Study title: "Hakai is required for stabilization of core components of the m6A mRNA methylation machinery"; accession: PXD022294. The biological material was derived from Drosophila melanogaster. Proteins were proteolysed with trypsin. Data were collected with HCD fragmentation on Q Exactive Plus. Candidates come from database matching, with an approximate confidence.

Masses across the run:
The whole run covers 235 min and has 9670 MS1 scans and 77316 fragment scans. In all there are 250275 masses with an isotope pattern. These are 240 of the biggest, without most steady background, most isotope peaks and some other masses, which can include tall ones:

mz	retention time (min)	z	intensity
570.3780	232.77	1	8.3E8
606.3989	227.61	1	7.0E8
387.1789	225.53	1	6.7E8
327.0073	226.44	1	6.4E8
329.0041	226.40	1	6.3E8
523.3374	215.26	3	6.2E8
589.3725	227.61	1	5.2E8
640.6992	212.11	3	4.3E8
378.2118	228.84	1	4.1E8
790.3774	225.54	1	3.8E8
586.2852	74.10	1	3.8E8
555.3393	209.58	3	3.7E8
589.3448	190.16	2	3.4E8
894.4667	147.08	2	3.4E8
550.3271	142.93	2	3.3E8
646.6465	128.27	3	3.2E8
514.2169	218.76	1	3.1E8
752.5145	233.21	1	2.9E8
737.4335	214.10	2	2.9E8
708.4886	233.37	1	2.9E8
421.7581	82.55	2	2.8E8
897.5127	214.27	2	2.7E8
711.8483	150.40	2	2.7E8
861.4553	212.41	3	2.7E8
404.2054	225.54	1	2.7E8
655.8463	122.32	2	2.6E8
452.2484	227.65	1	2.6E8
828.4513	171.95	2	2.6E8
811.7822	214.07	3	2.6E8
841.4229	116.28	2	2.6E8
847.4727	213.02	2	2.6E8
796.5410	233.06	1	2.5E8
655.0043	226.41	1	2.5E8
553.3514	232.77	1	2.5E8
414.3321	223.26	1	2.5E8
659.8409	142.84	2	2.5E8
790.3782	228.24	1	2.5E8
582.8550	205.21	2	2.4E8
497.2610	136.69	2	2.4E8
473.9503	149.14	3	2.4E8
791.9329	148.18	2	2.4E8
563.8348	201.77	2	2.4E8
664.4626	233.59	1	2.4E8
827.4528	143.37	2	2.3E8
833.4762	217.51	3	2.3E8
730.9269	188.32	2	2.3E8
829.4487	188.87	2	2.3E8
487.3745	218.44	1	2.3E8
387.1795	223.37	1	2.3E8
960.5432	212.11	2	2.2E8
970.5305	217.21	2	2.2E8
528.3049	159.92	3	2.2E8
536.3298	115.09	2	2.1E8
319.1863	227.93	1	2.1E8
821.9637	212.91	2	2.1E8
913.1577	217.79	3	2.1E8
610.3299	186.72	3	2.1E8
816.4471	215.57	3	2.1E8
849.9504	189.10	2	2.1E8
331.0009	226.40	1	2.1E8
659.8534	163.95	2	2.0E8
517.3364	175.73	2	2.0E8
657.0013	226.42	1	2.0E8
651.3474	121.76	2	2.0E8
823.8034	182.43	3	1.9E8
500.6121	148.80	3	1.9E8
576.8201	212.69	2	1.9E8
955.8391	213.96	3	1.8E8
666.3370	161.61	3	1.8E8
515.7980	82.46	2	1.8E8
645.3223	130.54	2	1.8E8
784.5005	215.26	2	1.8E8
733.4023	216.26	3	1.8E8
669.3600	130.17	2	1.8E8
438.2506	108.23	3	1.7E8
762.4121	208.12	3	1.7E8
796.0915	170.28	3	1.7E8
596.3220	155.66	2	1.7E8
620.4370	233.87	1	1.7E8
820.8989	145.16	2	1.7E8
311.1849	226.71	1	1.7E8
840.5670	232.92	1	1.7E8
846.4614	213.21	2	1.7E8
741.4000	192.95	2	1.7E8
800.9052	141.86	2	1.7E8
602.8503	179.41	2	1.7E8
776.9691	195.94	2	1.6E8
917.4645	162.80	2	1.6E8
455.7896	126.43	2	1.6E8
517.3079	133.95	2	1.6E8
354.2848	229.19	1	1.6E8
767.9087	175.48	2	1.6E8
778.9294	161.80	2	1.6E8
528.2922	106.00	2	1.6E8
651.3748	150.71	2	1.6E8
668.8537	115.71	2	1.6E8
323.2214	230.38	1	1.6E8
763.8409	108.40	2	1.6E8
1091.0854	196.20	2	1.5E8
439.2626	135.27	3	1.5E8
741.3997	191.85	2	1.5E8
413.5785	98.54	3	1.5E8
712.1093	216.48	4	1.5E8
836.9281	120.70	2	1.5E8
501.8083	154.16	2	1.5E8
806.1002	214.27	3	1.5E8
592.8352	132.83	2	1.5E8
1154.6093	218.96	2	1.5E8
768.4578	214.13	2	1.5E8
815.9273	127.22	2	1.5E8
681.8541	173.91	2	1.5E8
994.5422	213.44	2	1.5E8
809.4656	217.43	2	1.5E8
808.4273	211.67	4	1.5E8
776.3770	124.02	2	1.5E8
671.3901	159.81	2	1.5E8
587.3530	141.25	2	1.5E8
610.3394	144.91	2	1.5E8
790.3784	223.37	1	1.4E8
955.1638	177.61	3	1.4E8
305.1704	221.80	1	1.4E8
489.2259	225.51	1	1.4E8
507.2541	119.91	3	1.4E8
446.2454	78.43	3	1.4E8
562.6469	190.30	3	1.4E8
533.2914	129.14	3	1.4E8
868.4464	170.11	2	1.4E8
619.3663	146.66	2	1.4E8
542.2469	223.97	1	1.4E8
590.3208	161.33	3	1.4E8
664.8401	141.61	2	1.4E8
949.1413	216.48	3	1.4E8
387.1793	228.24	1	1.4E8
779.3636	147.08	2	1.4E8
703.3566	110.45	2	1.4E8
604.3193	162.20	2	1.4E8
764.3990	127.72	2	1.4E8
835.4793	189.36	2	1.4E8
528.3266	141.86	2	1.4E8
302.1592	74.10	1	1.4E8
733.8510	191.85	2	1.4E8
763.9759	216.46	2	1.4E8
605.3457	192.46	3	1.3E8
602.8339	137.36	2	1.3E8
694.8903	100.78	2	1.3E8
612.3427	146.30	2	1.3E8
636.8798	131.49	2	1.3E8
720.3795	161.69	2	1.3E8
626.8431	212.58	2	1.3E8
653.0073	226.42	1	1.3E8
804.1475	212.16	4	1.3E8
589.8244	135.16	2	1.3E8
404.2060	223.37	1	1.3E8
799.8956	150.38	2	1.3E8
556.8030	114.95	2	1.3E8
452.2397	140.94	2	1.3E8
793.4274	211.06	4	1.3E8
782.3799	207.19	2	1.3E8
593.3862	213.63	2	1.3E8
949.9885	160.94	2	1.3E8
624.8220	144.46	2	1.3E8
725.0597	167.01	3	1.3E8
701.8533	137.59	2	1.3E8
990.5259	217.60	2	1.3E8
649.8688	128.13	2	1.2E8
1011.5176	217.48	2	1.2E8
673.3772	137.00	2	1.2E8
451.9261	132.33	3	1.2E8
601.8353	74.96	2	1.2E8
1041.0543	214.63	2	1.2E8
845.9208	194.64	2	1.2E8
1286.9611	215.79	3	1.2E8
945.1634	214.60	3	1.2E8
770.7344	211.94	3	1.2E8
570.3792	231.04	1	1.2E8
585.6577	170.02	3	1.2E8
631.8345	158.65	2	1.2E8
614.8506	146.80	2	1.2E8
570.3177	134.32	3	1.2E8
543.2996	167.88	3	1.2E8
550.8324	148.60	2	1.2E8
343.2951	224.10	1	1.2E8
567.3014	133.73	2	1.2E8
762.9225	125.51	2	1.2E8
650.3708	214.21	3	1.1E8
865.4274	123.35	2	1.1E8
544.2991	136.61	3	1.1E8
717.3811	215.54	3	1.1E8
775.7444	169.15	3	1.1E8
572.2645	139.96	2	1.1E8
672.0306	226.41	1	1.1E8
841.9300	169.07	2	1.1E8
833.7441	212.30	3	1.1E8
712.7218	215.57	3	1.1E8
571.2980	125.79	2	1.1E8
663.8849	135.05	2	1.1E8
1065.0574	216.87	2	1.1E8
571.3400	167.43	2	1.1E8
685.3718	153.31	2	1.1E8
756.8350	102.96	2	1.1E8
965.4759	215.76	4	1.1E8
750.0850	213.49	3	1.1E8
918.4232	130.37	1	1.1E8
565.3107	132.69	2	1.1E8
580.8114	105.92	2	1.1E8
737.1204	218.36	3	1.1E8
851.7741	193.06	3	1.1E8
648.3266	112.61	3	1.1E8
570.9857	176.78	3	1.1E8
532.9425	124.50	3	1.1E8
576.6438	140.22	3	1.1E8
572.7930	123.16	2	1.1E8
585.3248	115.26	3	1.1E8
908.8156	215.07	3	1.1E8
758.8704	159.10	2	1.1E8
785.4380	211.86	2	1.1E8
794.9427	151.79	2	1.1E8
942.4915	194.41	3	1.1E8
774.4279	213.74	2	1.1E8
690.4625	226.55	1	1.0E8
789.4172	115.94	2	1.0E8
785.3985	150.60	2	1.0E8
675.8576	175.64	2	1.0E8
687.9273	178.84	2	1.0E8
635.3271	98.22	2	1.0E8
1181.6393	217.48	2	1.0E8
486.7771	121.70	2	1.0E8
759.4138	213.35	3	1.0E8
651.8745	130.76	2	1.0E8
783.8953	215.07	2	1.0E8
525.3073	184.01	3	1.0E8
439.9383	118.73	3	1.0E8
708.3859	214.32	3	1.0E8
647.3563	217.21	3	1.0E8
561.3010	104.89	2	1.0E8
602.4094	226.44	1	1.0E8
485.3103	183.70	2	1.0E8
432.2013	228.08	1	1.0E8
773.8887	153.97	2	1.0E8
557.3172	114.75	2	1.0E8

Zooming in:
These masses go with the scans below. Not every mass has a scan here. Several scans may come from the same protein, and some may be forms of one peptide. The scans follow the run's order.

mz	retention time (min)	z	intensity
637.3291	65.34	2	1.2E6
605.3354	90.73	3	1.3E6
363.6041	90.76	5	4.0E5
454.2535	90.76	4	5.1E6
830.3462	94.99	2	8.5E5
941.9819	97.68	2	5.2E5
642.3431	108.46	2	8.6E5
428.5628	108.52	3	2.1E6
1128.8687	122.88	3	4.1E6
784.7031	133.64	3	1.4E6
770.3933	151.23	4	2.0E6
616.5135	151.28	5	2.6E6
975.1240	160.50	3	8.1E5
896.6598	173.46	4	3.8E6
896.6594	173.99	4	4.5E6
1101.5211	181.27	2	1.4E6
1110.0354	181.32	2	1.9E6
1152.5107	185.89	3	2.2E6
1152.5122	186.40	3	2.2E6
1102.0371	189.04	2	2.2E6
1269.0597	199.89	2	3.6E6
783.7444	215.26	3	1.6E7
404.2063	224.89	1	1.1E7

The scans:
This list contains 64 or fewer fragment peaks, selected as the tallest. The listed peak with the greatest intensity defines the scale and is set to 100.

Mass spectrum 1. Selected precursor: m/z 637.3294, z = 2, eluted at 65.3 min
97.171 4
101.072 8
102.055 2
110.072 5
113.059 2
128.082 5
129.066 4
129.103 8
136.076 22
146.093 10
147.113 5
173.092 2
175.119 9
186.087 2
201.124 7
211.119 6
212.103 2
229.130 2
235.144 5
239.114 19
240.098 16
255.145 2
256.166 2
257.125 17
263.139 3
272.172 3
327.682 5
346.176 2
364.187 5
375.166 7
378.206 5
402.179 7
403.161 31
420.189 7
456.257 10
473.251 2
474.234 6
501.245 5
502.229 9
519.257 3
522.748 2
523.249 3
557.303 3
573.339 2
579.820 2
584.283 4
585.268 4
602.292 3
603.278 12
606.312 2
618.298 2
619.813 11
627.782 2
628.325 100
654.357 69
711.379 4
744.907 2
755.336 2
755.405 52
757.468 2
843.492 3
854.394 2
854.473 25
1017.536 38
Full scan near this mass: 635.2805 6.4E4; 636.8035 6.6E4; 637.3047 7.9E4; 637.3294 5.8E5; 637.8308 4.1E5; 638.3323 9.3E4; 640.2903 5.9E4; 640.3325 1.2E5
Best candidate: QQYVTPTPSPR [0.99]
From: PDGF- and VEGF-receptor related, isoform J (Pvr, E1JHB7)
Peak assignments:
| m/z | ion |
|---|---|
| 101.072 | a1 |
| 136.076 | imm. Y |
| 175.119 | y1 |
| 201.124 | internal VT |
| 229.130 | a2 |
| 235.144 | internal YV-CO |
| 239.114 | b2-H2O |
| 240.098 | b2-NH3 |
| 255.145 | y2-NH3 |
| 257.125 | b2 |
| 263.139 | internal YV |
| 272.172 | y2 |
| 327.682 | y6^2 |
| 346.176 | internal YVT-H2O |
| 364.187 | internal YVT |
| 378.206 | y7^2 |
| 402.179 | b3-H2O |
| 403.161 | b3-NH3 |
| 420.189 | b3 |
| 456.257 | y4 |
| 501.245 | b4-H2O |
| 502.229 | b4-NH3 |
| 519.257 | b4 |
| 557.303 | y5 |
| 602.292 | b5-H2O |
| 603.278 | b5-NH3 |
| 628.325 | prec-H2O^2 |
| 654.357 | y6 |
| 755.405 | y7 |
| 854.473 | y8 |
| 1017.536 | y9 |

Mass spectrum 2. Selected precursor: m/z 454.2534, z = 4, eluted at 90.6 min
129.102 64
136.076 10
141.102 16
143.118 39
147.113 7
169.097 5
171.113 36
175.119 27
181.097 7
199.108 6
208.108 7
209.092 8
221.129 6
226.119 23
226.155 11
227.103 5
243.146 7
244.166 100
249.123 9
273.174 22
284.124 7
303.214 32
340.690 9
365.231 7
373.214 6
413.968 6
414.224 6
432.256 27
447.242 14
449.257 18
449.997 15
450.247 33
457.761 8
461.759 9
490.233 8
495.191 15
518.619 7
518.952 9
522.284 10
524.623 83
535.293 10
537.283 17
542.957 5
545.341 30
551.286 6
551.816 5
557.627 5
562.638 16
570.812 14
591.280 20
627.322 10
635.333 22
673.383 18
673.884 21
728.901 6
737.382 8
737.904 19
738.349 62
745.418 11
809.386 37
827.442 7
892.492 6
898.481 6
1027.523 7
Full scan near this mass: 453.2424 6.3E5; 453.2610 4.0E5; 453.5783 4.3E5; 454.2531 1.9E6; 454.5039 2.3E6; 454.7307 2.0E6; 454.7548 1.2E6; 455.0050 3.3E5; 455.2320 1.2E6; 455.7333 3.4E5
Best candidate: KNPESRPLFAELEKR [0.99]
From: PDGF- and VEGF-receptor related, isoform J (Pvr, E1JHB7)
Peak assignments:
| m/z | ion |
|---|---|
| 175.119 | y1 |
| 226.119 | b2-NH3 |
| 243.146 | b2 |
| 273.174 | y4^2 |
| 303.214 | y2 |
| 373.214 | y6^2 |
| 432.256 | y3 |
| 449.257 | y11^3 |
| 449.997 | prec-NH3^4 |
| 461.759 | b8^2 |
| 524.623 | y13^3 |
| 535.293 | b9^2 |
| 545.341 | y4 |
| 551.816 | y9^2 |
| 562.638 | y14^3 |
| 570.812 | b10^2 |
| 635.333 | b11^2 |
| 673.383 | y11^2 |
| 673.884 | y11^2 iso1 |
| 728.901 | y12-H2O^2 |
| 737.904 | y12^2 |
| 745.418 | y6 |
| 892.492 | y7 |

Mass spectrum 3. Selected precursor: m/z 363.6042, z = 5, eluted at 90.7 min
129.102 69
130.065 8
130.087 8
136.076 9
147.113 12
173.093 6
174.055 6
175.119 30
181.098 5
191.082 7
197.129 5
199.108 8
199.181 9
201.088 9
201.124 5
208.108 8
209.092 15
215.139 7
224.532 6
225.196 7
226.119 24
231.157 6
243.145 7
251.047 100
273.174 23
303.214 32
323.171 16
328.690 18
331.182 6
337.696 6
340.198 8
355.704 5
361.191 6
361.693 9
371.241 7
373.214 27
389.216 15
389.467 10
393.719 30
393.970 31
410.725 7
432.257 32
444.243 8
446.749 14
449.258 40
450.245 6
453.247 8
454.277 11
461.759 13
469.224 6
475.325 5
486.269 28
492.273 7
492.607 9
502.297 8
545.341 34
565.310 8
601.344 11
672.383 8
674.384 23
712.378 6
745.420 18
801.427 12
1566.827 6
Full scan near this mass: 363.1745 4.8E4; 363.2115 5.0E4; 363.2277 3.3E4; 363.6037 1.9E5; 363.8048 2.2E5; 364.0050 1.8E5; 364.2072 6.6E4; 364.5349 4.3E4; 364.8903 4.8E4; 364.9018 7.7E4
The same neutral mass as scan 2, in a different charge state and at about the same time. The peaks in common include that scan's y1, y2, y3, y4, y4^2, y6, y6^2 and y11^3.
Best candidate: KNPESRPLFAELEKR [0.99]
From: PDGF- and VEGF-receptor related, isoform J (Pvr, E1JHB7)
Peak assignments:
| m/z | ion |
|---|---|
| 173.093 | internal AE-CO |
| 175.119 | y1 |
| 201.088 | internal AE |
| 226.119 | b2-NH3 |
| 243.145 | b2 |
| 273.174 | y4^2 |
| 303.214 | y2 |
| 323.171 | b3-NH3 |
| 328.690 | y5-H2O^2 |
| 337.696 | y5^2 |
| 340.198 | b3 |
| 373.214 | y6^2 |
| 432.257 | y3 |
| 446.749 | y7^2 |
| 449.258 | y11^3 |
| 453.247 | b8-NH3^2 |
| 454.277 | internal SRPL |
| 461.759 | b8^2 |
| 492.273 | y12^3 |
| 492.607 | y12^3 iso1 |
| 545.341 | y4 |
| 674.384 | y5 |
| 712.378 | b6 |
| 745.420 | y6 |

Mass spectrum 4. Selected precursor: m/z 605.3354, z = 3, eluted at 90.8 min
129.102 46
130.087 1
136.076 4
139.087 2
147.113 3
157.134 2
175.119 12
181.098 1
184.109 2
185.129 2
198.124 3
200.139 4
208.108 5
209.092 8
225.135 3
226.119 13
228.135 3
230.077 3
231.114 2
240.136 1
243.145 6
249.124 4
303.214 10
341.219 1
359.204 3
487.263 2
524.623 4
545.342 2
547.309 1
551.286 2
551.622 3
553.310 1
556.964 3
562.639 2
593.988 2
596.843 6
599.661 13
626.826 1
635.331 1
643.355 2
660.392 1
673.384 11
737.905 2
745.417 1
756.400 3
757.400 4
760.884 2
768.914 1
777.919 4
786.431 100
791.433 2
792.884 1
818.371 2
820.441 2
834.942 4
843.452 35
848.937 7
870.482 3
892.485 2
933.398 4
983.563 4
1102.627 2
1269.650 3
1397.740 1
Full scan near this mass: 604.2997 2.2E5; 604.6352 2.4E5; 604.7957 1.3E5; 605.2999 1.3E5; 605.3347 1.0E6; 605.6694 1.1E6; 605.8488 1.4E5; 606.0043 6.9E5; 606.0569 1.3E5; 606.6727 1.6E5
Same neutral mass as scan 2, in a different charge state and at about the same time. The peaks in common include scan 2's y2, y4, y6, y7, y11^2, y12^2, y13^3 and y14^3.
Best candidate: KNPESRPLFAELEKR [0.99]
From: PDGF- and VEGF-receptor related, isoform J (Pvr, E1JHB7)
Peak assignments:
| m/z | ion |
|---|---|
| 175.119 | y1 |
| 225.135 | b2-H2O |
| 226.119 | b2-NH3 |
| 243.145 | b2 |
| 303.214 | y2 |
| 524.623 | y13^3 |
| 545.342 | y4 |
| 562.639 | y14^3 |
| 599.661 | prec-NH3^3 |
| 626.826 | b11-NH3^2 |
| 635.331 | b11^2 |
| 673.384 | y11^2 |
| 737.905 | y12^2 |
| 745.417 | y6 |
| 756.400 | b13^2 |
| 777.919 | y13-NH3^2 |
| 786.431 | y13^2 |
| 820.441 | b14^2 |
| 834.942 | y14-NH3^2 |
| 843.452 | y14^2 |
| 892.485 | y7 |
| 1102.627 | y9 |
| 1269.650 | b11 |

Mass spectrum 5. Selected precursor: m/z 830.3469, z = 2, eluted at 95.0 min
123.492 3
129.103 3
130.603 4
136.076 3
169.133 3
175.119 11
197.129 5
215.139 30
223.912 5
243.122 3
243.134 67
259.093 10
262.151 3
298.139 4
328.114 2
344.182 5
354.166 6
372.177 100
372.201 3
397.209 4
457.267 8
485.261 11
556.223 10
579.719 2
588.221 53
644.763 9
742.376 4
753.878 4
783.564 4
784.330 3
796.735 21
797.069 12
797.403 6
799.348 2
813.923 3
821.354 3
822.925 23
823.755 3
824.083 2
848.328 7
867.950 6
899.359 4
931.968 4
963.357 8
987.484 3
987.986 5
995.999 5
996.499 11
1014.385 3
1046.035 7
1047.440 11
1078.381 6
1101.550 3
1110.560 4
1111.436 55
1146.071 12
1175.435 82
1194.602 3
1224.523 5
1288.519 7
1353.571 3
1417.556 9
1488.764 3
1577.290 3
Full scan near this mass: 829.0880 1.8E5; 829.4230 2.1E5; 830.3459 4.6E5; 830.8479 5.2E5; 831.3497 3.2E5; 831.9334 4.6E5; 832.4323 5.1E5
Best candidate: IEELPDDYM(+15.99)EM(+15.99)SR [0.98]
From: PDGF- and VEGF-receptor related, isoform J (Pvr, E1JHB7)
Peak assignments:
| m/z | ion |
|---|---|
| 136.076 | imm. Y |
| 175.119 | y1 |
| 215.139 | a2 |
| 243.134 | b2 |
| 259.093 | internal EE |
| 262.151 | y2 |
| 328.114 | internal PDD |
| 344.182 | a3 |
| 354.166 | b3-H2O |
| 372.177 | b3 |
| 457.267 | a4 |
| 485.261 | b4 |
| 556.223 | y9-CH4SO^2 |
| 588.221 | y9^2 |
| 644.763 | y10^2 |
| 784.330 | y6-CH4SO |
| 848.328 | y6 |
| 899.359 | y7-CH4SO |
| 963.357 | y7 |
| 1014.385 | y8-CH4SO |
| 1078.381 | y8 |
| 1111.436 | y9-CH4SO |
| 1175.435 | y9 |
| 1224.523 | y10-CH4SO |
| 1288.519 | y10 |
| 1353.571 | y11-CH4SO |
| 1417.556 | y11 |

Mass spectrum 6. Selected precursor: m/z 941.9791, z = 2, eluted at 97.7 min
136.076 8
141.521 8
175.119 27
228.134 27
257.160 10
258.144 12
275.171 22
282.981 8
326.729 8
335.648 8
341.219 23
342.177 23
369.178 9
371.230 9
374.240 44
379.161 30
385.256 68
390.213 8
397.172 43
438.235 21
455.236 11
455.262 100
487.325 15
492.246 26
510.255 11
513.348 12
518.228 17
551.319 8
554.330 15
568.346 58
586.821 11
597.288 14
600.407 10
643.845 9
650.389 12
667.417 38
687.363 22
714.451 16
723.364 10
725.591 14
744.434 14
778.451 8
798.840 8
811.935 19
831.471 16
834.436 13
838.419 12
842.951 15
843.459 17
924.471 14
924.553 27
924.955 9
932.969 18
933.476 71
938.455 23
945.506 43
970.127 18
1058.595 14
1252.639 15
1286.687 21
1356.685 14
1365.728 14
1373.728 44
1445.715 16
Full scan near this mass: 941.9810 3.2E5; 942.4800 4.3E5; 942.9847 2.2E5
Best candidate: (-17.03)-QSPTLSNNLNSGSSKPLR [0.90]
From: PDGF- and VEGF-receptor related, isoform J (Pvr, E1JHB7)
Peak assignments:
| m/z | ion |
|---|---|
| 175.119 | y1 |
| 228.134 | internal NL |
| 342.177 | internal NNL |
| 369.178 | a4 |
| 379.161 | b4-H2O |
| 385.256 | y3 |
| 397.172 | b4 |
| 492.246 | b5-H2O |
| 510.255 | b5 |
| 513.348 | y4 |
| 586.821 | y11^2 |
| 597.288 | b6 |
| 643.845 | y12^2 |
| 687.363 | y13^2 |
| 744.434 | y7 |
| 831.471 | y8 |
| 834.436 | y16-NH3^2 |
| 842.951 | y16^2 |
| 843.459 | y16^2 iso1 |
| 932.969 | prec-H2O^2 |
| 933.476 | prec-NH3^2 |
| 938.455 | b9 |
| 945.506 | y9 |
| 1058.595 | y10 |
| 1286.687 | y12 |
| 1356.685 | y13-NH3 |
| 1373.728 | y13 |

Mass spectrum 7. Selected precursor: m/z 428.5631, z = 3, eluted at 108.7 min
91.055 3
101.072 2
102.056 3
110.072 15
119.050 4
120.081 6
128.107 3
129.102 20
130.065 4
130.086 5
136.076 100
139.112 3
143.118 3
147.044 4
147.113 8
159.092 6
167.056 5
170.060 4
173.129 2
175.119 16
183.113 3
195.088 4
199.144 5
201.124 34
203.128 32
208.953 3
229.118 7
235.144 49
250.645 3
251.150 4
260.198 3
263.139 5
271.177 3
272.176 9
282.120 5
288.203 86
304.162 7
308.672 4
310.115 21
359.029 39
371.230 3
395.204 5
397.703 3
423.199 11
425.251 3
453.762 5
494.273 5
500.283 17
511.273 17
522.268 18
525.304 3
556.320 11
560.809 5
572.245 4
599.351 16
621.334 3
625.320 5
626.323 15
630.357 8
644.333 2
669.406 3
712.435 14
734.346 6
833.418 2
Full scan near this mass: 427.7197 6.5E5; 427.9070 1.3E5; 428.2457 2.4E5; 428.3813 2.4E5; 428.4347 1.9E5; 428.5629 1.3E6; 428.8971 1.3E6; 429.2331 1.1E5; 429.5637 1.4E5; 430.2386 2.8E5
Best candidate: YVN(+0.98)GHIVPDIR [0.99]
From: PDGF- and VEGF-receptor related, isoform J (Pvr, E1JHB7)
Peak assignments:
| m/z | ion |
|---|---|
| 110.072 | imm. H |
| 136.076 | imm. Y |
| 175.119 | y1 |
| 195.088 | internal GH |
| 201.124 | internal DI-CO |
| 229.118 | internal DI |
| 235.144 | a2 |
| 250.645 | y4^2 |
| 251.150 | internal HI |
| 263.139 | b2 |
| 271.177 | y2-NH3 |
| 288.203 | y2 |
| 310.115 | internal N(+0.98)GH |
| 423.199 | internal N(+0.98)GHI |
| 425.251 | y7^2 |
| 453.762 | y8^2 |
| 500.283 | y4 |
| 511.273 | y9^2 |
| 560.809 | y10^2 |
| 572.245 | b5 |
| 599.351 | y5 |
| 712.435 | y6 |

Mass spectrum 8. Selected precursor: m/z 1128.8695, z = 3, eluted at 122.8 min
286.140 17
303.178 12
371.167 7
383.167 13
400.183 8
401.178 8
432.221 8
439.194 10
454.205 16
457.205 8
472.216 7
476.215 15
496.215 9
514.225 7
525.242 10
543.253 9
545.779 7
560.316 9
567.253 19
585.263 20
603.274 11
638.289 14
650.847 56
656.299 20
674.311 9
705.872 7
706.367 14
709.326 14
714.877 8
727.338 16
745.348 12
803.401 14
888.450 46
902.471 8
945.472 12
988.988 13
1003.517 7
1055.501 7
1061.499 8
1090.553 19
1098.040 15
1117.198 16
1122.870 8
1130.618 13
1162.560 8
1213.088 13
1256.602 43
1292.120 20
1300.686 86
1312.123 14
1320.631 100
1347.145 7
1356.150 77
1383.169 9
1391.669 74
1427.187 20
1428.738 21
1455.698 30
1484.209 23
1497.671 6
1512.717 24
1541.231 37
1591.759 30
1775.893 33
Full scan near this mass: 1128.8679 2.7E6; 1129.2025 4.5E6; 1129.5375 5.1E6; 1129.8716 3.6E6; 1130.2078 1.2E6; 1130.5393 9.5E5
Best candidate: TTTGGGGAAAGASTEAFSNPSYQPLSTVNEKEQR [0.99]
From: PDGF- and VEGF-receptor related, isoform J (Pvr, E1JHB7)
Peak assignments:
| m/z | ion |
|---|---|
| 286.140 | b3-H2O |
| 303.178 | y2 |
| 400.183 | b5-H2O |
| 432.221 | y3 |
| 457.205 | b6-H2O |
| 476.215 | internal PSYQ |
| 514.225 | b7-H2O |
| 545.779 | y9^2 |
| 560.316 | y4 |
| 585.263 | b8-H2O |
| 603.274 | b8 |
| 650.847 | y11^2 |
| 656.299 | b9-H2O |
| 674.311 | b9 |
| 705.872 | y12-H2O^2 |
| 706.367 | y12-NH3^2 |
| 714.877 | y12^2 |
| 727.338 | b10-H2O |
| 745.348 | b10 |
| 803.401 | y6 |
| 888.450 | y15^2 |
| 902.471 | y7 |
| 945.472 | y16^2 |
| 988.988 | y17^2 |
| 1003.517 | y8 |
| 1061.499 | y32^3 |
| 1090.553 | y9 |
| 1098.040 | y19^2 |
| 1122.870 | prec-H2O^3 |
| 1162.560 | y20^2 |
| 1213.088 | y21^2 |
| 1256.602 | y22^2 |
| 1292.120 | y23^2 |
| 1300.686 | y11 |
| 1312.123 | y24-NH3^2 |
| 1320.631 | y24^2 |
| 1347.145 | y25-H2O^2 |
| 1356.150 | y25^2 |
| 1391.669 | y26^2 |
| 1427.187 | y27^2 |
| 1428.738 | y12 |
| 1455.698 | y28^2 |
| 1484.209 | y29^2 |
| 1512.717 | y30^2 |
| 1541.231 | y31^2 |
| 1591.759 | y32^2 |
| 1775.893 | y15 |

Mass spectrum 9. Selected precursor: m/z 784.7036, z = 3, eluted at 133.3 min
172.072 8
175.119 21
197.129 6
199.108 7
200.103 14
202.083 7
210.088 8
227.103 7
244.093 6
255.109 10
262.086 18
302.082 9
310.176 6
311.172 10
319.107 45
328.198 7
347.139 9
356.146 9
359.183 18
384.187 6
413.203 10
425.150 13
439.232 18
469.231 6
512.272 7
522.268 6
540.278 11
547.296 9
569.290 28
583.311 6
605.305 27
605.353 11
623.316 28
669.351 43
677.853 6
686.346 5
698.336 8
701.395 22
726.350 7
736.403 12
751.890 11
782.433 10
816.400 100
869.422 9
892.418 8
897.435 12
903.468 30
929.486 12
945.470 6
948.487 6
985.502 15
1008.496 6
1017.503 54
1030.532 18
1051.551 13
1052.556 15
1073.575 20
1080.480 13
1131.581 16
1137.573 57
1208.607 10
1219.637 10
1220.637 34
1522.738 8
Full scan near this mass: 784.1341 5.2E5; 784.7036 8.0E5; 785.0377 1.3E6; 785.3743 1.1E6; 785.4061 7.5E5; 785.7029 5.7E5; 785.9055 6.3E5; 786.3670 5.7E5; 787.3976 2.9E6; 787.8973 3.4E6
Best candidate: NGM(+15.99)PTVDVADQAPEEIPM(+15.99)LHR [0.90]
From: PDGF- and VEGF-receptor related, isoform J (Pvr, E1JHB7)
Peak assignments:
| m/z | ion |
|---|---|
| 172.072 | b2 |
| 175.119 | y1 |
| 255.109 | b3-CH4SO |
| 302.082 | b3-NH3 |
| 319.107 | b3 |
| 356.146 | internal PEE |
| 413.203 | internal PTVD |
| 469.231 | internal PEEI |
| 512.272 | internal PTVDV |
| 569.290 | y9^2 |
| 583.311 | internal PTVDVA |
| 605.353 | y5-CH4SO |
| 669.351 | y5 |
| 726.350 | y12^2 |
| 782.433 | y6 |
| 985.502 | y18-CH4SO^2 |
| 1008.496 | y18-H2O^2 |
| 1017.503 | y18^2 |
| 1073.575 | y9-CH4SO |
| 1137.573 | y9 |
| 1208.607 | y10 |
| 1522.738 | y13 |

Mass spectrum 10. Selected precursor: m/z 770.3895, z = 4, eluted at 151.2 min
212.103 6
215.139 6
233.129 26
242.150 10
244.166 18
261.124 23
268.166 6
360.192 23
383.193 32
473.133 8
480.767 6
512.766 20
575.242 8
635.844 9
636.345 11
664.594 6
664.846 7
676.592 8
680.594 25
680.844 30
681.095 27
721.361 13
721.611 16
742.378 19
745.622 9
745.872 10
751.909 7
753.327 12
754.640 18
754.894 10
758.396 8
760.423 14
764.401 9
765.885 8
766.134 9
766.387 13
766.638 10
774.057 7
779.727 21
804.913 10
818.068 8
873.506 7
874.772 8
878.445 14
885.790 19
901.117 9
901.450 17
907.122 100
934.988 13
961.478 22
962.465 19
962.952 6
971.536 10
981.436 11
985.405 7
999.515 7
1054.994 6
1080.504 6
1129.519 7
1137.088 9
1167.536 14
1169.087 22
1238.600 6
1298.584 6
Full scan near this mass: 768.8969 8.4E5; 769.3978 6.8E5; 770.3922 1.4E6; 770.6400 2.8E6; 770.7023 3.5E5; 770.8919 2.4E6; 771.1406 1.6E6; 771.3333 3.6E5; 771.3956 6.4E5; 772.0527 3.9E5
Best candidate: VPYPGIDPNQELFNKLNDGYRM(+15.99)EKPK [0.90]
From: PDGF- and VEGF-receptor related, isoform J (Pvr, E1JHB7)
Peak assignments:
| m/z | ion |
|---|---|
| 242.150 | y4-H2O^2 |
| 244.166 | y2 |
| 268.166 | internal PGI |
| 360.192 | b3 |
| 383.193 | internal PGID |
| 480.767 | y8-CH4SO^2 |
| 512.766 | y8^2 |
| 680.594 | y23^4 |
| 680.844 | y23^4 iso1 |
| 681.095 | y23^4 iso2 |
| 721.361 | y24^4 |
| 721.611 | y24^4 iso1 |
| 742.378 | b7 |
| 745.622 | y25^4 |
| 745.872 | y25^4 iso1 |
| 765.885 | prec-H2O^4 |
| 766.134 | prec-NH3^4 |
| 766.387 | prec-NH3^4 iso1 |
| 766.638 | prec-NH3^4 iso2 |
| 779.727 | y19^3 |
| 804.913 | y13^2 |
| 818.068 | y20^3 |
| 874.772 | y22^3 |
| 878.445 | y14^2 |
| 907.122 | y23^3 |
| 934.988 | y15^2 |
| 961.478 | y24^3 |
| 999.515 | y16^2 |
| 1137.088 | y19-CH4SO^2 |
| 1169.087 | y19^2 |

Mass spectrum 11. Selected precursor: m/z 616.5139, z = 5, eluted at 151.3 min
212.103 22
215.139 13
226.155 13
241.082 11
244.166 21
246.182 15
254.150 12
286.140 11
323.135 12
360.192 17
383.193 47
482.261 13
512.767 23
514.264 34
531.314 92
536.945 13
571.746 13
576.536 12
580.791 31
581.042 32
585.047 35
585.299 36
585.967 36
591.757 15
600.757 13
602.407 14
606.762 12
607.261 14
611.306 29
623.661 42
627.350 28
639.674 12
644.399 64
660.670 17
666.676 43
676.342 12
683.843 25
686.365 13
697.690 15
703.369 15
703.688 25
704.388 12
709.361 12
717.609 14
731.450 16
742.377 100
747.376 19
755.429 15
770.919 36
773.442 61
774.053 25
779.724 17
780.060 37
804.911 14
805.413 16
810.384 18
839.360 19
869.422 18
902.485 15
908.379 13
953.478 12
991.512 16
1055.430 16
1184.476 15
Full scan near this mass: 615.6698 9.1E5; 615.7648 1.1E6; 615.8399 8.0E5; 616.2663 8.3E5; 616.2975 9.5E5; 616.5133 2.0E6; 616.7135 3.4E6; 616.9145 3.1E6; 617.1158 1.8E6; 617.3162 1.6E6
The same neutral mass as scan 10, in a different charge state and at about the same time. Recurring here: scan 10's b3, b7, y2, y8^2, y13^2 and y19^3.
Best candidate: VPYPGIDPNQELFNKLNDGYRM(+15.99)EKPK [0.99]
From: PDGF- and VEGF-receptor related, isoform J (Pvr, E1JHB7)
Peak assignments:
| m/z | ion |
|---|---|
| 226.155 | y2-H2O |
| 244.166 | y2 |
| 286.140 | internal GID |
| 360.192 | b3 |
| 383.193 | internal PGID |
| 512.767 | y8^2 |
| 514.264 | b5 |
| 536.945 | y13^3 |
| 585.967 | y14^3 |
| 623.661 | y15^3 |
| 627.350 | b6 |
| 666.676 | y16^3 |
| 683.843 | y11^2 |
| 709.361 | y17^3 |
| 742.377 | b7 |
| 747.376 | y18^3 |
| 779.724 | y19^3 |
| 780.060 | y19^3 iso1 |
| 804.911 | y13^2 |
| 805.413 | y13^2 iso1 |
| 953.478 | b9 |

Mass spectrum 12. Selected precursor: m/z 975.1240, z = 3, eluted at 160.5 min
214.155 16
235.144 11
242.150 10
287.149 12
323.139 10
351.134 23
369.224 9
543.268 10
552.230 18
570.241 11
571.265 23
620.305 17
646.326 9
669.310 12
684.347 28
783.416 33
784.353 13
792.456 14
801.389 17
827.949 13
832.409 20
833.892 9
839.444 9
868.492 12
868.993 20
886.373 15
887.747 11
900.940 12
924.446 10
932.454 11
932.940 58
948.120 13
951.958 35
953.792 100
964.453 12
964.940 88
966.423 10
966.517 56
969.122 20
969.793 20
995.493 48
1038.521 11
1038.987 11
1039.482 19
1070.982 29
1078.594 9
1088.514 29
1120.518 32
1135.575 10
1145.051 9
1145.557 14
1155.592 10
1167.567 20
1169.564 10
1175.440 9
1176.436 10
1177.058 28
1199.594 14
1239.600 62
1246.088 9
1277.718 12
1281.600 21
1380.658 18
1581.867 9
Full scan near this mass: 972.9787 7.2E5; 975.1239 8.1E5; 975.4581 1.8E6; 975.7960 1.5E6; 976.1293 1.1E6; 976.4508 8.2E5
Best candidate: YVNGHIVPDIRIEELPDDYM(+15.99)EM(+15.99)SR [0.90]
From: PDGF- and VEGF-receptor related, isoform J (Pvr, E1JHB7)
Peak assignments:
| m/z | ion |
|---|---|
| 235.144 | a2 |
| 543.268 | a5 |
| 571.265 | b5 |
| 684.347 | b6 |
| 783.416 | b7 |
| 887.747 | y22^3 |
| 932.940 | y15-CH4SO^2 |
| 953.792 | prec-CH4SO^3 |
| 964.940 | y15^2 |
| 969.122 | prec-H2O^3 |
| 995.493 | b9 |
| 1038.521 | b18^2 |
| 1038.987 | y17-CH4SO^2 |
| 1039.482 | y17-CH4SO^2 iso1 |
| 1070.982 | y17^2 |
| 1088.514 | y18-CH4SO^2 |
| 1120.518 | y18^2 |
| 1175.440 | y9 |
| 1176.436 | y9 iso1 |
| 1177.058 | y19^2 |
| 1380.658 | y23^2 |

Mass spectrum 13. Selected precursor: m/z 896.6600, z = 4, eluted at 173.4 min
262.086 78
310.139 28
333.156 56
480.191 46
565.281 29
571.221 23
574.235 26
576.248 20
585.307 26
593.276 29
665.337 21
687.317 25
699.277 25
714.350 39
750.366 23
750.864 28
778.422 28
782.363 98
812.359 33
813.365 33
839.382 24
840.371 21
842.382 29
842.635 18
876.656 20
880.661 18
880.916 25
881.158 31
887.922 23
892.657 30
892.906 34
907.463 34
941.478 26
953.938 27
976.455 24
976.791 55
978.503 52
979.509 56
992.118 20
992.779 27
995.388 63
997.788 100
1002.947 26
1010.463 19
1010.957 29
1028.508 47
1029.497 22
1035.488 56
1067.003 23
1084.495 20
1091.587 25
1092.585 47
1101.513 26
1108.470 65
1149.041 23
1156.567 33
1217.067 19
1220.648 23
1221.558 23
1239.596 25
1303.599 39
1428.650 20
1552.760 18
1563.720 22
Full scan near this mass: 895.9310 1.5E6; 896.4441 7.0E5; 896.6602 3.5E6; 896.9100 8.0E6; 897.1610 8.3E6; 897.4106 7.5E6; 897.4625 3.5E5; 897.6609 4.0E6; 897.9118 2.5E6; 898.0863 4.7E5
Best candidate: FANM(+15.99)LGEDVASHYLDLNNPYMQSNIEYM(+31.99)KK [0.25] / FANM(+15.99)LGEDVASHYLDLNNPYM(+31.99)QSNIEYMKK [0.10]
Localization is not certain.
From: PDGF- and VEGF-receptor related, isoform J (Pvr, E1JHB7), if the peptide is right
Peak assignments (top candidate):
| m/z | ion |
|---|---|
| 333.156 | b3 |
| 480.191 | b4 |
| 565.281 | a5 |
| 576.248 | b5-NH3 |
| 593.276 | b5 |
| 782.363 | y12^2 |
| 839.382 | y13^2 |
| 840.371 | b15^2 |
| 880.661 | prec-CH4SO^4 |
| 880.916 | prec-CH4SO^4 iso1 |
| 953.938 | b17^2 |
| 997.788 | y25^3 |
| 1010.463 | y16^2 |
| 1010.957 | b18^2 |
| 1035.488 | y26^3 |
| 1067.003 | y17^2 |
| 1084.495 | y27^3 |
| 1217.067 | y19^2 |
| 1303.599 | y10 |
| 1563.720 | y12 |

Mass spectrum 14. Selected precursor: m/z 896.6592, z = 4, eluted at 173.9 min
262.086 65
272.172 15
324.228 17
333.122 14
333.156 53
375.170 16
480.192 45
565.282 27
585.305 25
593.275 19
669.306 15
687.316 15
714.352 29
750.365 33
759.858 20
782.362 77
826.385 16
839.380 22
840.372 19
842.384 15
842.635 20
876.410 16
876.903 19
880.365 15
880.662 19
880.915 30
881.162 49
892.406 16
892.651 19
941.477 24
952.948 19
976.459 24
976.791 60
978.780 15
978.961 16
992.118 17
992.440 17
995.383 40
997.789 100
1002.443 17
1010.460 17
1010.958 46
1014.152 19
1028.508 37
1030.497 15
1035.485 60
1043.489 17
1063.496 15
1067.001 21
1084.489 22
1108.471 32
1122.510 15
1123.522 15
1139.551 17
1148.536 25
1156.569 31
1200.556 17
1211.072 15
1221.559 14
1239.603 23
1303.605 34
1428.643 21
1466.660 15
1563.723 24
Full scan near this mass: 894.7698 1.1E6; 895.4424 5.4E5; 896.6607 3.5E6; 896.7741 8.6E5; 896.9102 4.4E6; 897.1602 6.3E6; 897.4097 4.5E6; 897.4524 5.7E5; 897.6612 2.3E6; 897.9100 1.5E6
Best candidate: FANM(+15.99)LGEDVASHYLDLNNPYMQSNIEYM(+31.99)KK [0.25] / FANM(+15.99)LGEDVASHYLDLNNPYM(+31.99)QSNIEYMKK [0.15]
Localization is not certain.
From: PDGF- and VEGF-receptor related, isoform J (Pvr, E1JHB7), if the peptide is right
Peak assignments (top candidate):
| m/z | ion |
|---|---|
| 262.086 | internal NM(+15.99) |
| 333.122 | internal ANM(+15.99) |
| 333.156 | b3 |
| 375.170 | internal NM(+15.99)L |
| 480.192 | b4 |
| 565.282 | a5 |
| 593.275 | b5 |
| 782.362 | y12^2 |
| 839.380 | y13^2 |
| 840.372 | b15^2 |
| 880.662 | prec-CH4SO^4 |
| 880.915 | prec-CH4SO^4 iso1 |
| 881.162 | prec-CH4SO^4 iso2 |
| 892.406 | prec-NH3^4 |
| 892.651 | prec-NH3^4 iso1 |
| 952.948 | y15^2 |
| 978.780 | y24^3 |
| 997.789 | y25^3 |
| 1002.443 | b18-NH3^2 |
| 1010.460 | y16^2 |
| 1010.958 | b18^2 |
| 1035.485 | y26^3 |
| 1067.001 | y17^2 |
| 1084.489 | y27^3 |
| 1122.510 | y28^3 |
| 1148.536 | y18^2 |
| 1303.605 | y10 |
| 1466.660 | y11 |
| 1563.723 | y12 |

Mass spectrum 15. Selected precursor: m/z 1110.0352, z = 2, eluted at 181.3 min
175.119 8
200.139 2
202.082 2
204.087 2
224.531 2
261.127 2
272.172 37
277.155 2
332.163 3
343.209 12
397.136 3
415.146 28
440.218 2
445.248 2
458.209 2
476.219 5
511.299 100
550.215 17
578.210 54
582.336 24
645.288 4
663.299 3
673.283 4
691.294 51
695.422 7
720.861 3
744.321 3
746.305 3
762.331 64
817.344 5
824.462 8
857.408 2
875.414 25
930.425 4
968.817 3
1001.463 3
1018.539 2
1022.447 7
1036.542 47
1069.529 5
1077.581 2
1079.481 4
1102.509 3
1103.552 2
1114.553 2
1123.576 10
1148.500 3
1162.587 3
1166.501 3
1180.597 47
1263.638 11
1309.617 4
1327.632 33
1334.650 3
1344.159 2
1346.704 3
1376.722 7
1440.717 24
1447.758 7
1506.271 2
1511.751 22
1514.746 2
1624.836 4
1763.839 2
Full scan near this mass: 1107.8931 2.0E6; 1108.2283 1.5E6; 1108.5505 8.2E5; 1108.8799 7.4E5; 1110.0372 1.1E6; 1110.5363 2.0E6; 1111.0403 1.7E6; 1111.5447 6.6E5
Best candidate: QSTDYLALM(+15.99)GSPDELAPAAPR [0.99]
From: PDGF- and VEGF-receptor related, isoform J (Pvr, E1JHB7)
Peak assignments:
| m/z | ion |
|---|---|
| 175.119 | y1 |
| 261.127 | internal LM(+15.99) |
| 272.172 | y2 |
| 277.155 | internal YL |
| 332.163 | internal ALM(+15.99) |
| 343.209 | y3 |
| 415.146 | b4-NH3 |
| 445.248 | internal LALM(+15.99) |
| 511.299 | y5 |
| 578.210 | b5-NH3 |
| 582.336 | y6 |
| 691.294 | b6-NH3 |
| 695.422 | y7 |
| 720.861 | y14^2 |
| 762.331 | b7-NH3 |
| 824.462 | y8 |
| 875.414 | b8-NH3 |
| 1018.539 | y10-H2O |
| 1022.447 | b9-NH3 |
| 1036.542 | y10 |
| 1079.481 | b10-NH3 |
| 1123.576 | y11 |
| 1162.587 | y12-H2O |
| 1166.501 | b11-NH3 |
| 1180.597 | y12 |
| 1263.638 | y13-CH4SO |
| 1309.617 | y13-H2O |
| 1327.632 | y13 |
| 1376.722 | y14-CH4SO |
| 1440.717 | y14 |
| 1447.758 | y15-CH4SO |
| 1511.751 | y15 |
| 1624.836 | y16 |

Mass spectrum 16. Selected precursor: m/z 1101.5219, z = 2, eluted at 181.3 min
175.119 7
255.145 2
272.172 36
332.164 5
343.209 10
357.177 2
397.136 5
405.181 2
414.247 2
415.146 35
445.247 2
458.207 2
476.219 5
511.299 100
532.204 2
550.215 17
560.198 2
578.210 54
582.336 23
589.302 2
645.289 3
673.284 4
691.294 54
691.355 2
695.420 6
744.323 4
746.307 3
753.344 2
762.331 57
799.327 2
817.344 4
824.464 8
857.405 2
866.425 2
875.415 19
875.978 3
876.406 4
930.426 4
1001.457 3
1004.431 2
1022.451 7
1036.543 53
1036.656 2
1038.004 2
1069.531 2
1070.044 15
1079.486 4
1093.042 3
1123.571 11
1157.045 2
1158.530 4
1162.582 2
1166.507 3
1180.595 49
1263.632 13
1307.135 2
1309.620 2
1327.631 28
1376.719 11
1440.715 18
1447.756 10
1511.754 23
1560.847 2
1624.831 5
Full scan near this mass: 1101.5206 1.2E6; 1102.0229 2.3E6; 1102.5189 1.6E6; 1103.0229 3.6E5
Compared with scan 15, this peptide measures about 17.03 Da lighter. The peaks in common include scan 15's y8, y10, y11, y12, y13, y14, y15 and y16.
Best candidate: (-17.03)-QSTDYLALM(+15.99)GSPDELAPAAPR [0.99]
From: PDGF- and VEGF-receptor related, isoform J (Pvr, E1JHB7)
Peak assignments:
| m/z | ion |
|---|---|
| 175.119 | y1 |
| 255.145 | y2-NH3 |
| 272.172 | y2 |
| 332.164 | internal ALM(+15.99) |
| 343.209 | y3 |
| 397.136 | b4-H2O |
| 405.181 | internal LM(+15.99)GS |
| 414.247 | y4 |
| 415.146 | b4 |
| 445.247 | internal LALM(+15.99) |
| 511.299 | y5 |
| 550.215 | a5 |
| 560.198 | b5-H2O |
| 578.210 | b5 |
| 582.336 | y6 |
| 673.284 | b6-H2O |
| 691.294 | b6 |
| 695.420 | y7 |
| 744.323 | b7-H2O |
| 762.331 | b7 |
| 824.464 | y8 |
| 857.405 | b8-H2O |
| 875.415 | b8 |
| 1004.431 | b9-H2O |
| 1022.451 | b9 |
| 1036.543 | y10 |
| 1069.531 | prec-CH4SO^2 |
| 1123.571 | y11 |
| 1162.582 | y12-H2O |
| 1166.507 | b11 |
| 1180.595 | y12 |
| 1263.632 | y13-CH4SO |
| 1309.620 | y13-H2O |
| 1327.631 | y13 |
| 1376.719 | y14-CH4SO |
| 1440.715 | y14 |
| 1447.756 | y15-CH4SO |
| 1511.754 | y15 |
| 1560.847 | y16-CH4SO |
| 1624.831 | y16 |

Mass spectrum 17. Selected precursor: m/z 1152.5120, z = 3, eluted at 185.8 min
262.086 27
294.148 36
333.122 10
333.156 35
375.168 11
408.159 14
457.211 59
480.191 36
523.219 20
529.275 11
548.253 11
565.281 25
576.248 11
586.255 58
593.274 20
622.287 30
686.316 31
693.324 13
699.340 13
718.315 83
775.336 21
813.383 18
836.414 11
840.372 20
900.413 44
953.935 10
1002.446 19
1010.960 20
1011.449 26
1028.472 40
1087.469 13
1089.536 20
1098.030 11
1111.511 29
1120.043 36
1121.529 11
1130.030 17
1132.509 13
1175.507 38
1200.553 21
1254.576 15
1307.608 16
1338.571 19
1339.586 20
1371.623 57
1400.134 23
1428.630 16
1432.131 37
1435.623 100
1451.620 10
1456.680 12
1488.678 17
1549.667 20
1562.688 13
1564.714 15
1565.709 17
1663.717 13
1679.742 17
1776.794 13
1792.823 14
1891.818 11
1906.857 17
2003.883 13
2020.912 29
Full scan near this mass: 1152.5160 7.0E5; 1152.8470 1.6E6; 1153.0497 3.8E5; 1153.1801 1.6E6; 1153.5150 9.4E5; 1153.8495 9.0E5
Best candidate: FANM(+15.99)LGEDVASHYLDLNNPYMQSNIEYM(+31.99)K [0.25] / FANM(+15.99)LGEDVASHYLDLNNPYM(+31.99)QSNIEYMK [0.10]
Localization is not certain.
From: PDGF- and VEGF-receptor related, isoform J (Pvr, E1JHB7), if the peptide is right
Peak assignments (top candidate):
| m/z | ion |
|---|---|
| 262.086 | internal NM(+15.99) |
| 333.122 | internal ANM(+15.99) |
| 333.156 | b3 |
| 375.168 | internal NM(+15.99)L |
| 480.191 | b4 |
| 529.275 | b5-CH4SO |
| 565.281 | a5 |
| 576.248 | b5-NH3 |
| 593.274 | b5 |
| 718.315 | y11^2 |
| 775.336 | y12^2 |
| 840.372 | b15^2 |
| 953.935 | b17^2 |
| 1002.446 | b18-NH3^2 |
| 1010.960 | b18^2 |
| 1132.509 | b20-NH3^2 |
| 1175.507 | y9 |
| 1338.571 | y10 |
| 1339.586 | y10 iso1 |
| 1432.131 | y24^2 |
| 1435.623 | y11 |
| 1451.620 | b13 |
| 1488.678 | y25^2 |
| 1549.667 | y12 |
| 1564.714 | b14 |
| 1565.709 | b14 iso1 |
| 1663.717 | y13 |
| 1679.742 | b15 |
| 1776.794 | y14 |
| 1792.823 | b16 |
| 1891.818 | y15 |
| 1906.857 | b17 |
| 2003.883 | b18-NH3 |
| 2020.912 | b18 |

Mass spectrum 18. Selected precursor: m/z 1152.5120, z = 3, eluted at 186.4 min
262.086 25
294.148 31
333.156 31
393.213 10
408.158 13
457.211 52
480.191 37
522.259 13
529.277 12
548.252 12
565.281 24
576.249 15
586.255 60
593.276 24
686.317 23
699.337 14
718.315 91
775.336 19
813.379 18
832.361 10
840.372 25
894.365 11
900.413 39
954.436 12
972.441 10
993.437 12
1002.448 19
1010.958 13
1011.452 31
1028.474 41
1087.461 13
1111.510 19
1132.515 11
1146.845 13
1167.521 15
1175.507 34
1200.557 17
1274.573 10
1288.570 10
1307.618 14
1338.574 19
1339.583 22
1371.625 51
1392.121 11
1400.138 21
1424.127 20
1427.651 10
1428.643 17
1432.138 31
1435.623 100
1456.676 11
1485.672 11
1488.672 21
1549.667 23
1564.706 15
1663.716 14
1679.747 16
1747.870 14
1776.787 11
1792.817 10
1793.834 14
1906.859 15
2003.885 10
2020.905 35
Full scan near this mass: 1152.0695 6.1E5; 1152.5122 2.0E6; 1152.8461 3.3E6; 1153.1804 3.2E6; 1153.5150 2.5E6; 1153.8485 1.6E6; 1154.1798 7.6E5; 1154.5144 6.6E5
Best candidate: FANM(+15.99)LGEDVASHYLDLNNPYMQSNIEYM(+31.99)K [0.60] / FANM(+15.99)LGEDVASHYLDLNNPYM(+31.99)QSNIEYMK [0.25]
Localization is not certain.
From: PDGF- and VEGF-receptor related, isoform J (Pvr, E1JHB7)
Peak assignments (top candidate):
| m/z | ion |
|---|---|
| 262.086 | internal NM(+15.99) |
| 333.156 | b3 |
| 480.191 | b4 |
| 529.277 | b5-CH4SO |
| 565.281 | a5 |
| 576.249 | b5-NH3 |
| 593.276 | b5 |
| 718.315 | y11^2 |
| 775.336 | y12^2 |
| 832.361 | y13^2 |
| 840.372 | b15^2 |
| 894.365 | b8 |
| 993.437 | b9 |
| 1002.448 | b18-NH3^2 |
| 1010.958 | b18^2 |
| 1011.452 | b18^2 iso1 |
| 1132.515 | b20-NH3^2 |
| 1146.845 | prec-NH3^3 |
| 1175.507 | y9 |
| 1288.570 | b12 |
| 1338.574 | y10 |
| 1339.583 | y10 iso1 |
| 1427.651 | b25^2 |
| 1432.138 | y24^2 |
| 1435.623 | y11 |
| 1488.672 | y25^2 |
| 1549.667 | y12 |
| 1564.706 | b14 |
| 1663.716 | y13 |
| 1679.747 | b15 |
| 1776.787 | y14 |
| 1792.817 | b16 |
| 1793.834 | b16 iso1 |
| 1906.859 | b17 |
| 2003.885 | b18-NH3 |
| 2020.905 | b18 |

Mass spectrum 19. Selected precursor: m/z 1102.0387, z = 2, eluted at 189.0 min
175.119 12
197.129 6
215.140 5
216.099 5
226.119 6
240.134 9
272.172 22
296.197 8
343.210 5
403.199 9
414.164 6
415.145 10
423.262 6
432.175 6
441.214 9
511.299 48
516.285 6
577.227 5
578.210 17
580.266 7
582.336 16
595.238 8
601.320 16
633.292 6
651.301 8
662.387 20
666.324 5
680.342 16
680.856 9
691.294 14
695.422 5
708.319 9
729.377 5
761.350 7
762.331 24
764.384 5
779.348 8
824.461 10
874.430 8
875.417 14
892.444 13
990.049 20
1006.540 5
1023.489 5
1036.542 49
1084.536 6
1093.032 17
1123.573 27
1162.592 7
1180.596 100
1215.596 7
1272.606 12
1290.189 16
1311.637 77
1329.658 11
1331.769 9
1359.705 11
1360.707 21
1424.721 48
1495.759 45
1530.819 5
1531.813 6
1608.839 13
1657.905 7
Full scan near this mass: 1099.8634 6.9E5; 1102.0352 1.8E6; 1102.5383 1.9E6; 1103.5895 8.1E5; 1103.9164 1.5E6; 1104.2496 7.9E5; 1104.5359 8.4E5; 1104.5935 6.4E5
Compared with scan 15, the neutral mass is about 15.99 Da lighter. Recurring here: that scan's y3, y5, y6, y7, y8, y10, y11 and y12. Shifted by that mass: scan 15's y13 to 1311.637, y14 to 1424.721, y15 to 1495.759, y16 to 1608.839.
Best candidate: QSTDYLALMGSPDELAPAAPR [0.99]
From: PDGF- and VEGF-receptor related, isoform J (Pvr, E1JHB7)
Peak assignments:
| m/z | ion |
|---|---|
| 175.119 | y1 |
| 216.099 | b2 |
| 240.134 | internal APA |
| 272.172 | y2 |
| 343.210 | y3 |
| 414.164 | b4-H2O |
| 415.145 | b4-NH3 |
| 432.175 | b4 |
| 511.299 | y5 |
| 577.227 | b5-H2O |
| 578.210 | b5-NH3 |
| 582.336 | y6 |
| 595.238 | b5 |
| 691.294 | b6-NH3 |
| 695.422 | y7 |
| 708.319 | b6 |
| 761.350 | b7-H2O |
| 762.331 | b7-NH3 |
| 779.348 | b7 |
| 824.461 | y8 |
| 874.430 | b8-H2O |
| 875.417 | b8-NH3 |
| 892.444 | b8 |
| 1023.489 | b9 |
| 1036.542 | y10 |
| 1093.032 | prec-H2O^2 |
| 1123.573 | y11 |
| 1162.592 | y12-H2O |
| 1180.596 | y12 |
| 1311.637 | y13 |
| 1424.721 | y14 |
| 1495.759 | y15 |
| 1608.839 | y16 |

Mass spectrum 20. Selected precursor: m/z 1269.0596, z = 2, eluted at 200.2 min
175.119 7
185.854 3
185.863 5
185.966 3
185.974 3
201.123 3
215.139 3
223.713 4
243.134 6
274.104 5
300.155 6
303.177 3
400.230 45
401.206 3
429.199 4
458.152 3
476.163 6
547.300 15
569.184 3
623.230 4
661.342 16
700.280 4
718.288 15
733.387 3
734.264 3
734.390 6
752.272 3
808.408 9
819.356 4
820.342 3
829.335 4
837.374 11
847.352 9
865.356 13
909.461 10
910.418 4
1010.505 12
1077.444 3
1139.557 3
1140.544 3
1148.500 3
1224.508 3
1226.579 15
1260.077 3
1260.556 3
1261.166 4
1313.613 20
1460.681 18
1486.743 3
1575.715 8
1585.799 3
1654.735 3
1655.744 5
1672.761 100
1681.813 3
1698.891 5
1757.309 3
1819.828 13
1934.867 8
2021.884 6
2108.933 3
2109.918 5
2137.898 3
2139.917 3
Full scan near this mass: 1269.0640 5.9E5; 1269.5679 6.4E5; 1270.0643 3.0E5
Best candidate: LEGESSDFPDFSSETTFNFPGAR [0.99]
From: PDGF- and VEGF-receptor related, isoform J (Pvr, E1JHB7)
Peak assignments:
| m/z | ion |
|---|---|
| 175.119 | y1 |
| 215.139 | a2 |
| 243.134 | b2 |
| 274.104 | internal GES |
| 300.155 | b3 |
| 303.177 | y3 |
| 400.230 | y4 |
| 401.206 | a4 |
| 429.199 | b4 |
| 547.300 | y5 |
| 661.342 | y6 |
| 700.280 | b7-H2O |
| 718.288 | b7 |
| 808.408 | y7 |
| 847.352 | b8-H2O |
| 865.356 | b8 |
| 909.461 | y8 |
| 910.418 | y16^2 |
| 1010.505 | y9 |
| 1077.444 | b10 |
| 1139.557 | y10 |
| 1224.508 | b11 |
| 1226.579 | y11 |
| 1260.556 | prec-NH3^2 |
| 1313.613 | y12 |
| 1460.681 | y13 |
| 1575.715 | y14 |
| 1655.744 | y15-NH3 |
| 1672.761 | y15 |
| 1819.828 | y16 |
| 1934.867 | y17 |
| 2021.884 | y18 |
| 2108.933 | y19 |
| 2137.898 | b19 |

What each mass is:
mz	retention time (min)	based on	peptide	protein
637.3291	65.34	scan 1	QQYVTPTPSPR	Pvr
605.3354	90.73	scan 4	KNPESRPLFAELEKR	Pvr
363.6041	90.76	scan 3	KNPESRPLFAELEKR	Pvr
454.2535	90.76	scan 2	KNPESRPLFAELEKR	Pvr
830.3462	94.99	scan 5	IEELPDDYM(+15.99)EM(+15.99)SR	Pvr
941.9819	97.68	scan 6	(-17.03)-QSPTLSNNLNSGSSKPLR	Pvr
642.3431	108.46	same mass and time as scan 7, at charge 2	YVN(+0.98)GHIVPDIR	Pvr
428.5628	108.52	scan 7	YVN(+0.98)GHIVPDIR	Pvr
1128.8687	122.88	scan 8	TTTGGGGAAAGASTEAFSNPSYQPLSTVNEKEQR	Pvr
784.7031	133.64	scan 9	NGM(+15.99)PTVDVADQAPEEIPM(+15.99)LHR	Pvr
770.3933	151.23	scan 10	VPYPGIDPNQELFNKLNDGYRM(+15.99)EKPK	Pvr
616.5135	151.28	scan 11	VPYPGIDPNQELFNKLNDGYRM(+15.99)EKPK	Pvr
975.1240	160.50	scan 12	YVNGHIVPDIRIEELPDDYM(+15.99)EM(+15.99)SR	Pvr
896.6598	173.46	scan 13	FANM(+15.99)LGEDVASHYLDLNNPYMQSNIEYM(+31.99)KK (only a guess)	Pvr, if the peptide is right
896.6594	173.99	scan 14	FANM(+15.99)LGEDVASHYLDLNNPYMQSNIEYM(+31.99)KK (only a guess)	Pvr, if the peptide is right
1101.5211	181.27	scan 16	(-17.03)-QSTDYLALM(+15.99)GSPDELAPAAPR	Pvr
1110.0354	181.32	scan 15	QSTDYLALM(+15.99)GSPDELAPAAPR	Pvr
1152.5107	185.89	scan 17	FANM(+15.99)LGEDVASHYLDLNNPYMQSNIEYM(+31.99)K (only a guess)	Pvr, if the peptide is right
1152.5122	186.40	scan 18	FANM(+15.99)LGEDVASHYLDLNNPYMQSNIEYM(+31.99)K (site uncertain)	Pvr
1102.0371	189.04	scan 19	QSTDYLALMGSPDELAPAAPR	Pvr
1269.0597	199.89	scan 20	LEGESSDFPDFSSETTFNFPGAR	Pvr
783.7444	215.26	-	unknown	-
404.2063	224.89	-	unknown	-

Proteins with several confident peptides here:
- Scans 1, 2, 3, 4, 5, 6, 7, 8, 9, 10, 11, 12, 15, 16, 18, 19 and 20: 12 peptides of PDGF- and VEGF-receptor related, isoform J (Pvr, E1JHB7). These scans cover residues 1273-1298, 1314-1357, 1359-1403, 1419-1459, 1462-1482, 1503-1513 and 1542-1575 of its 1577 residues. Scans 13, 14 and 17 may belong here too.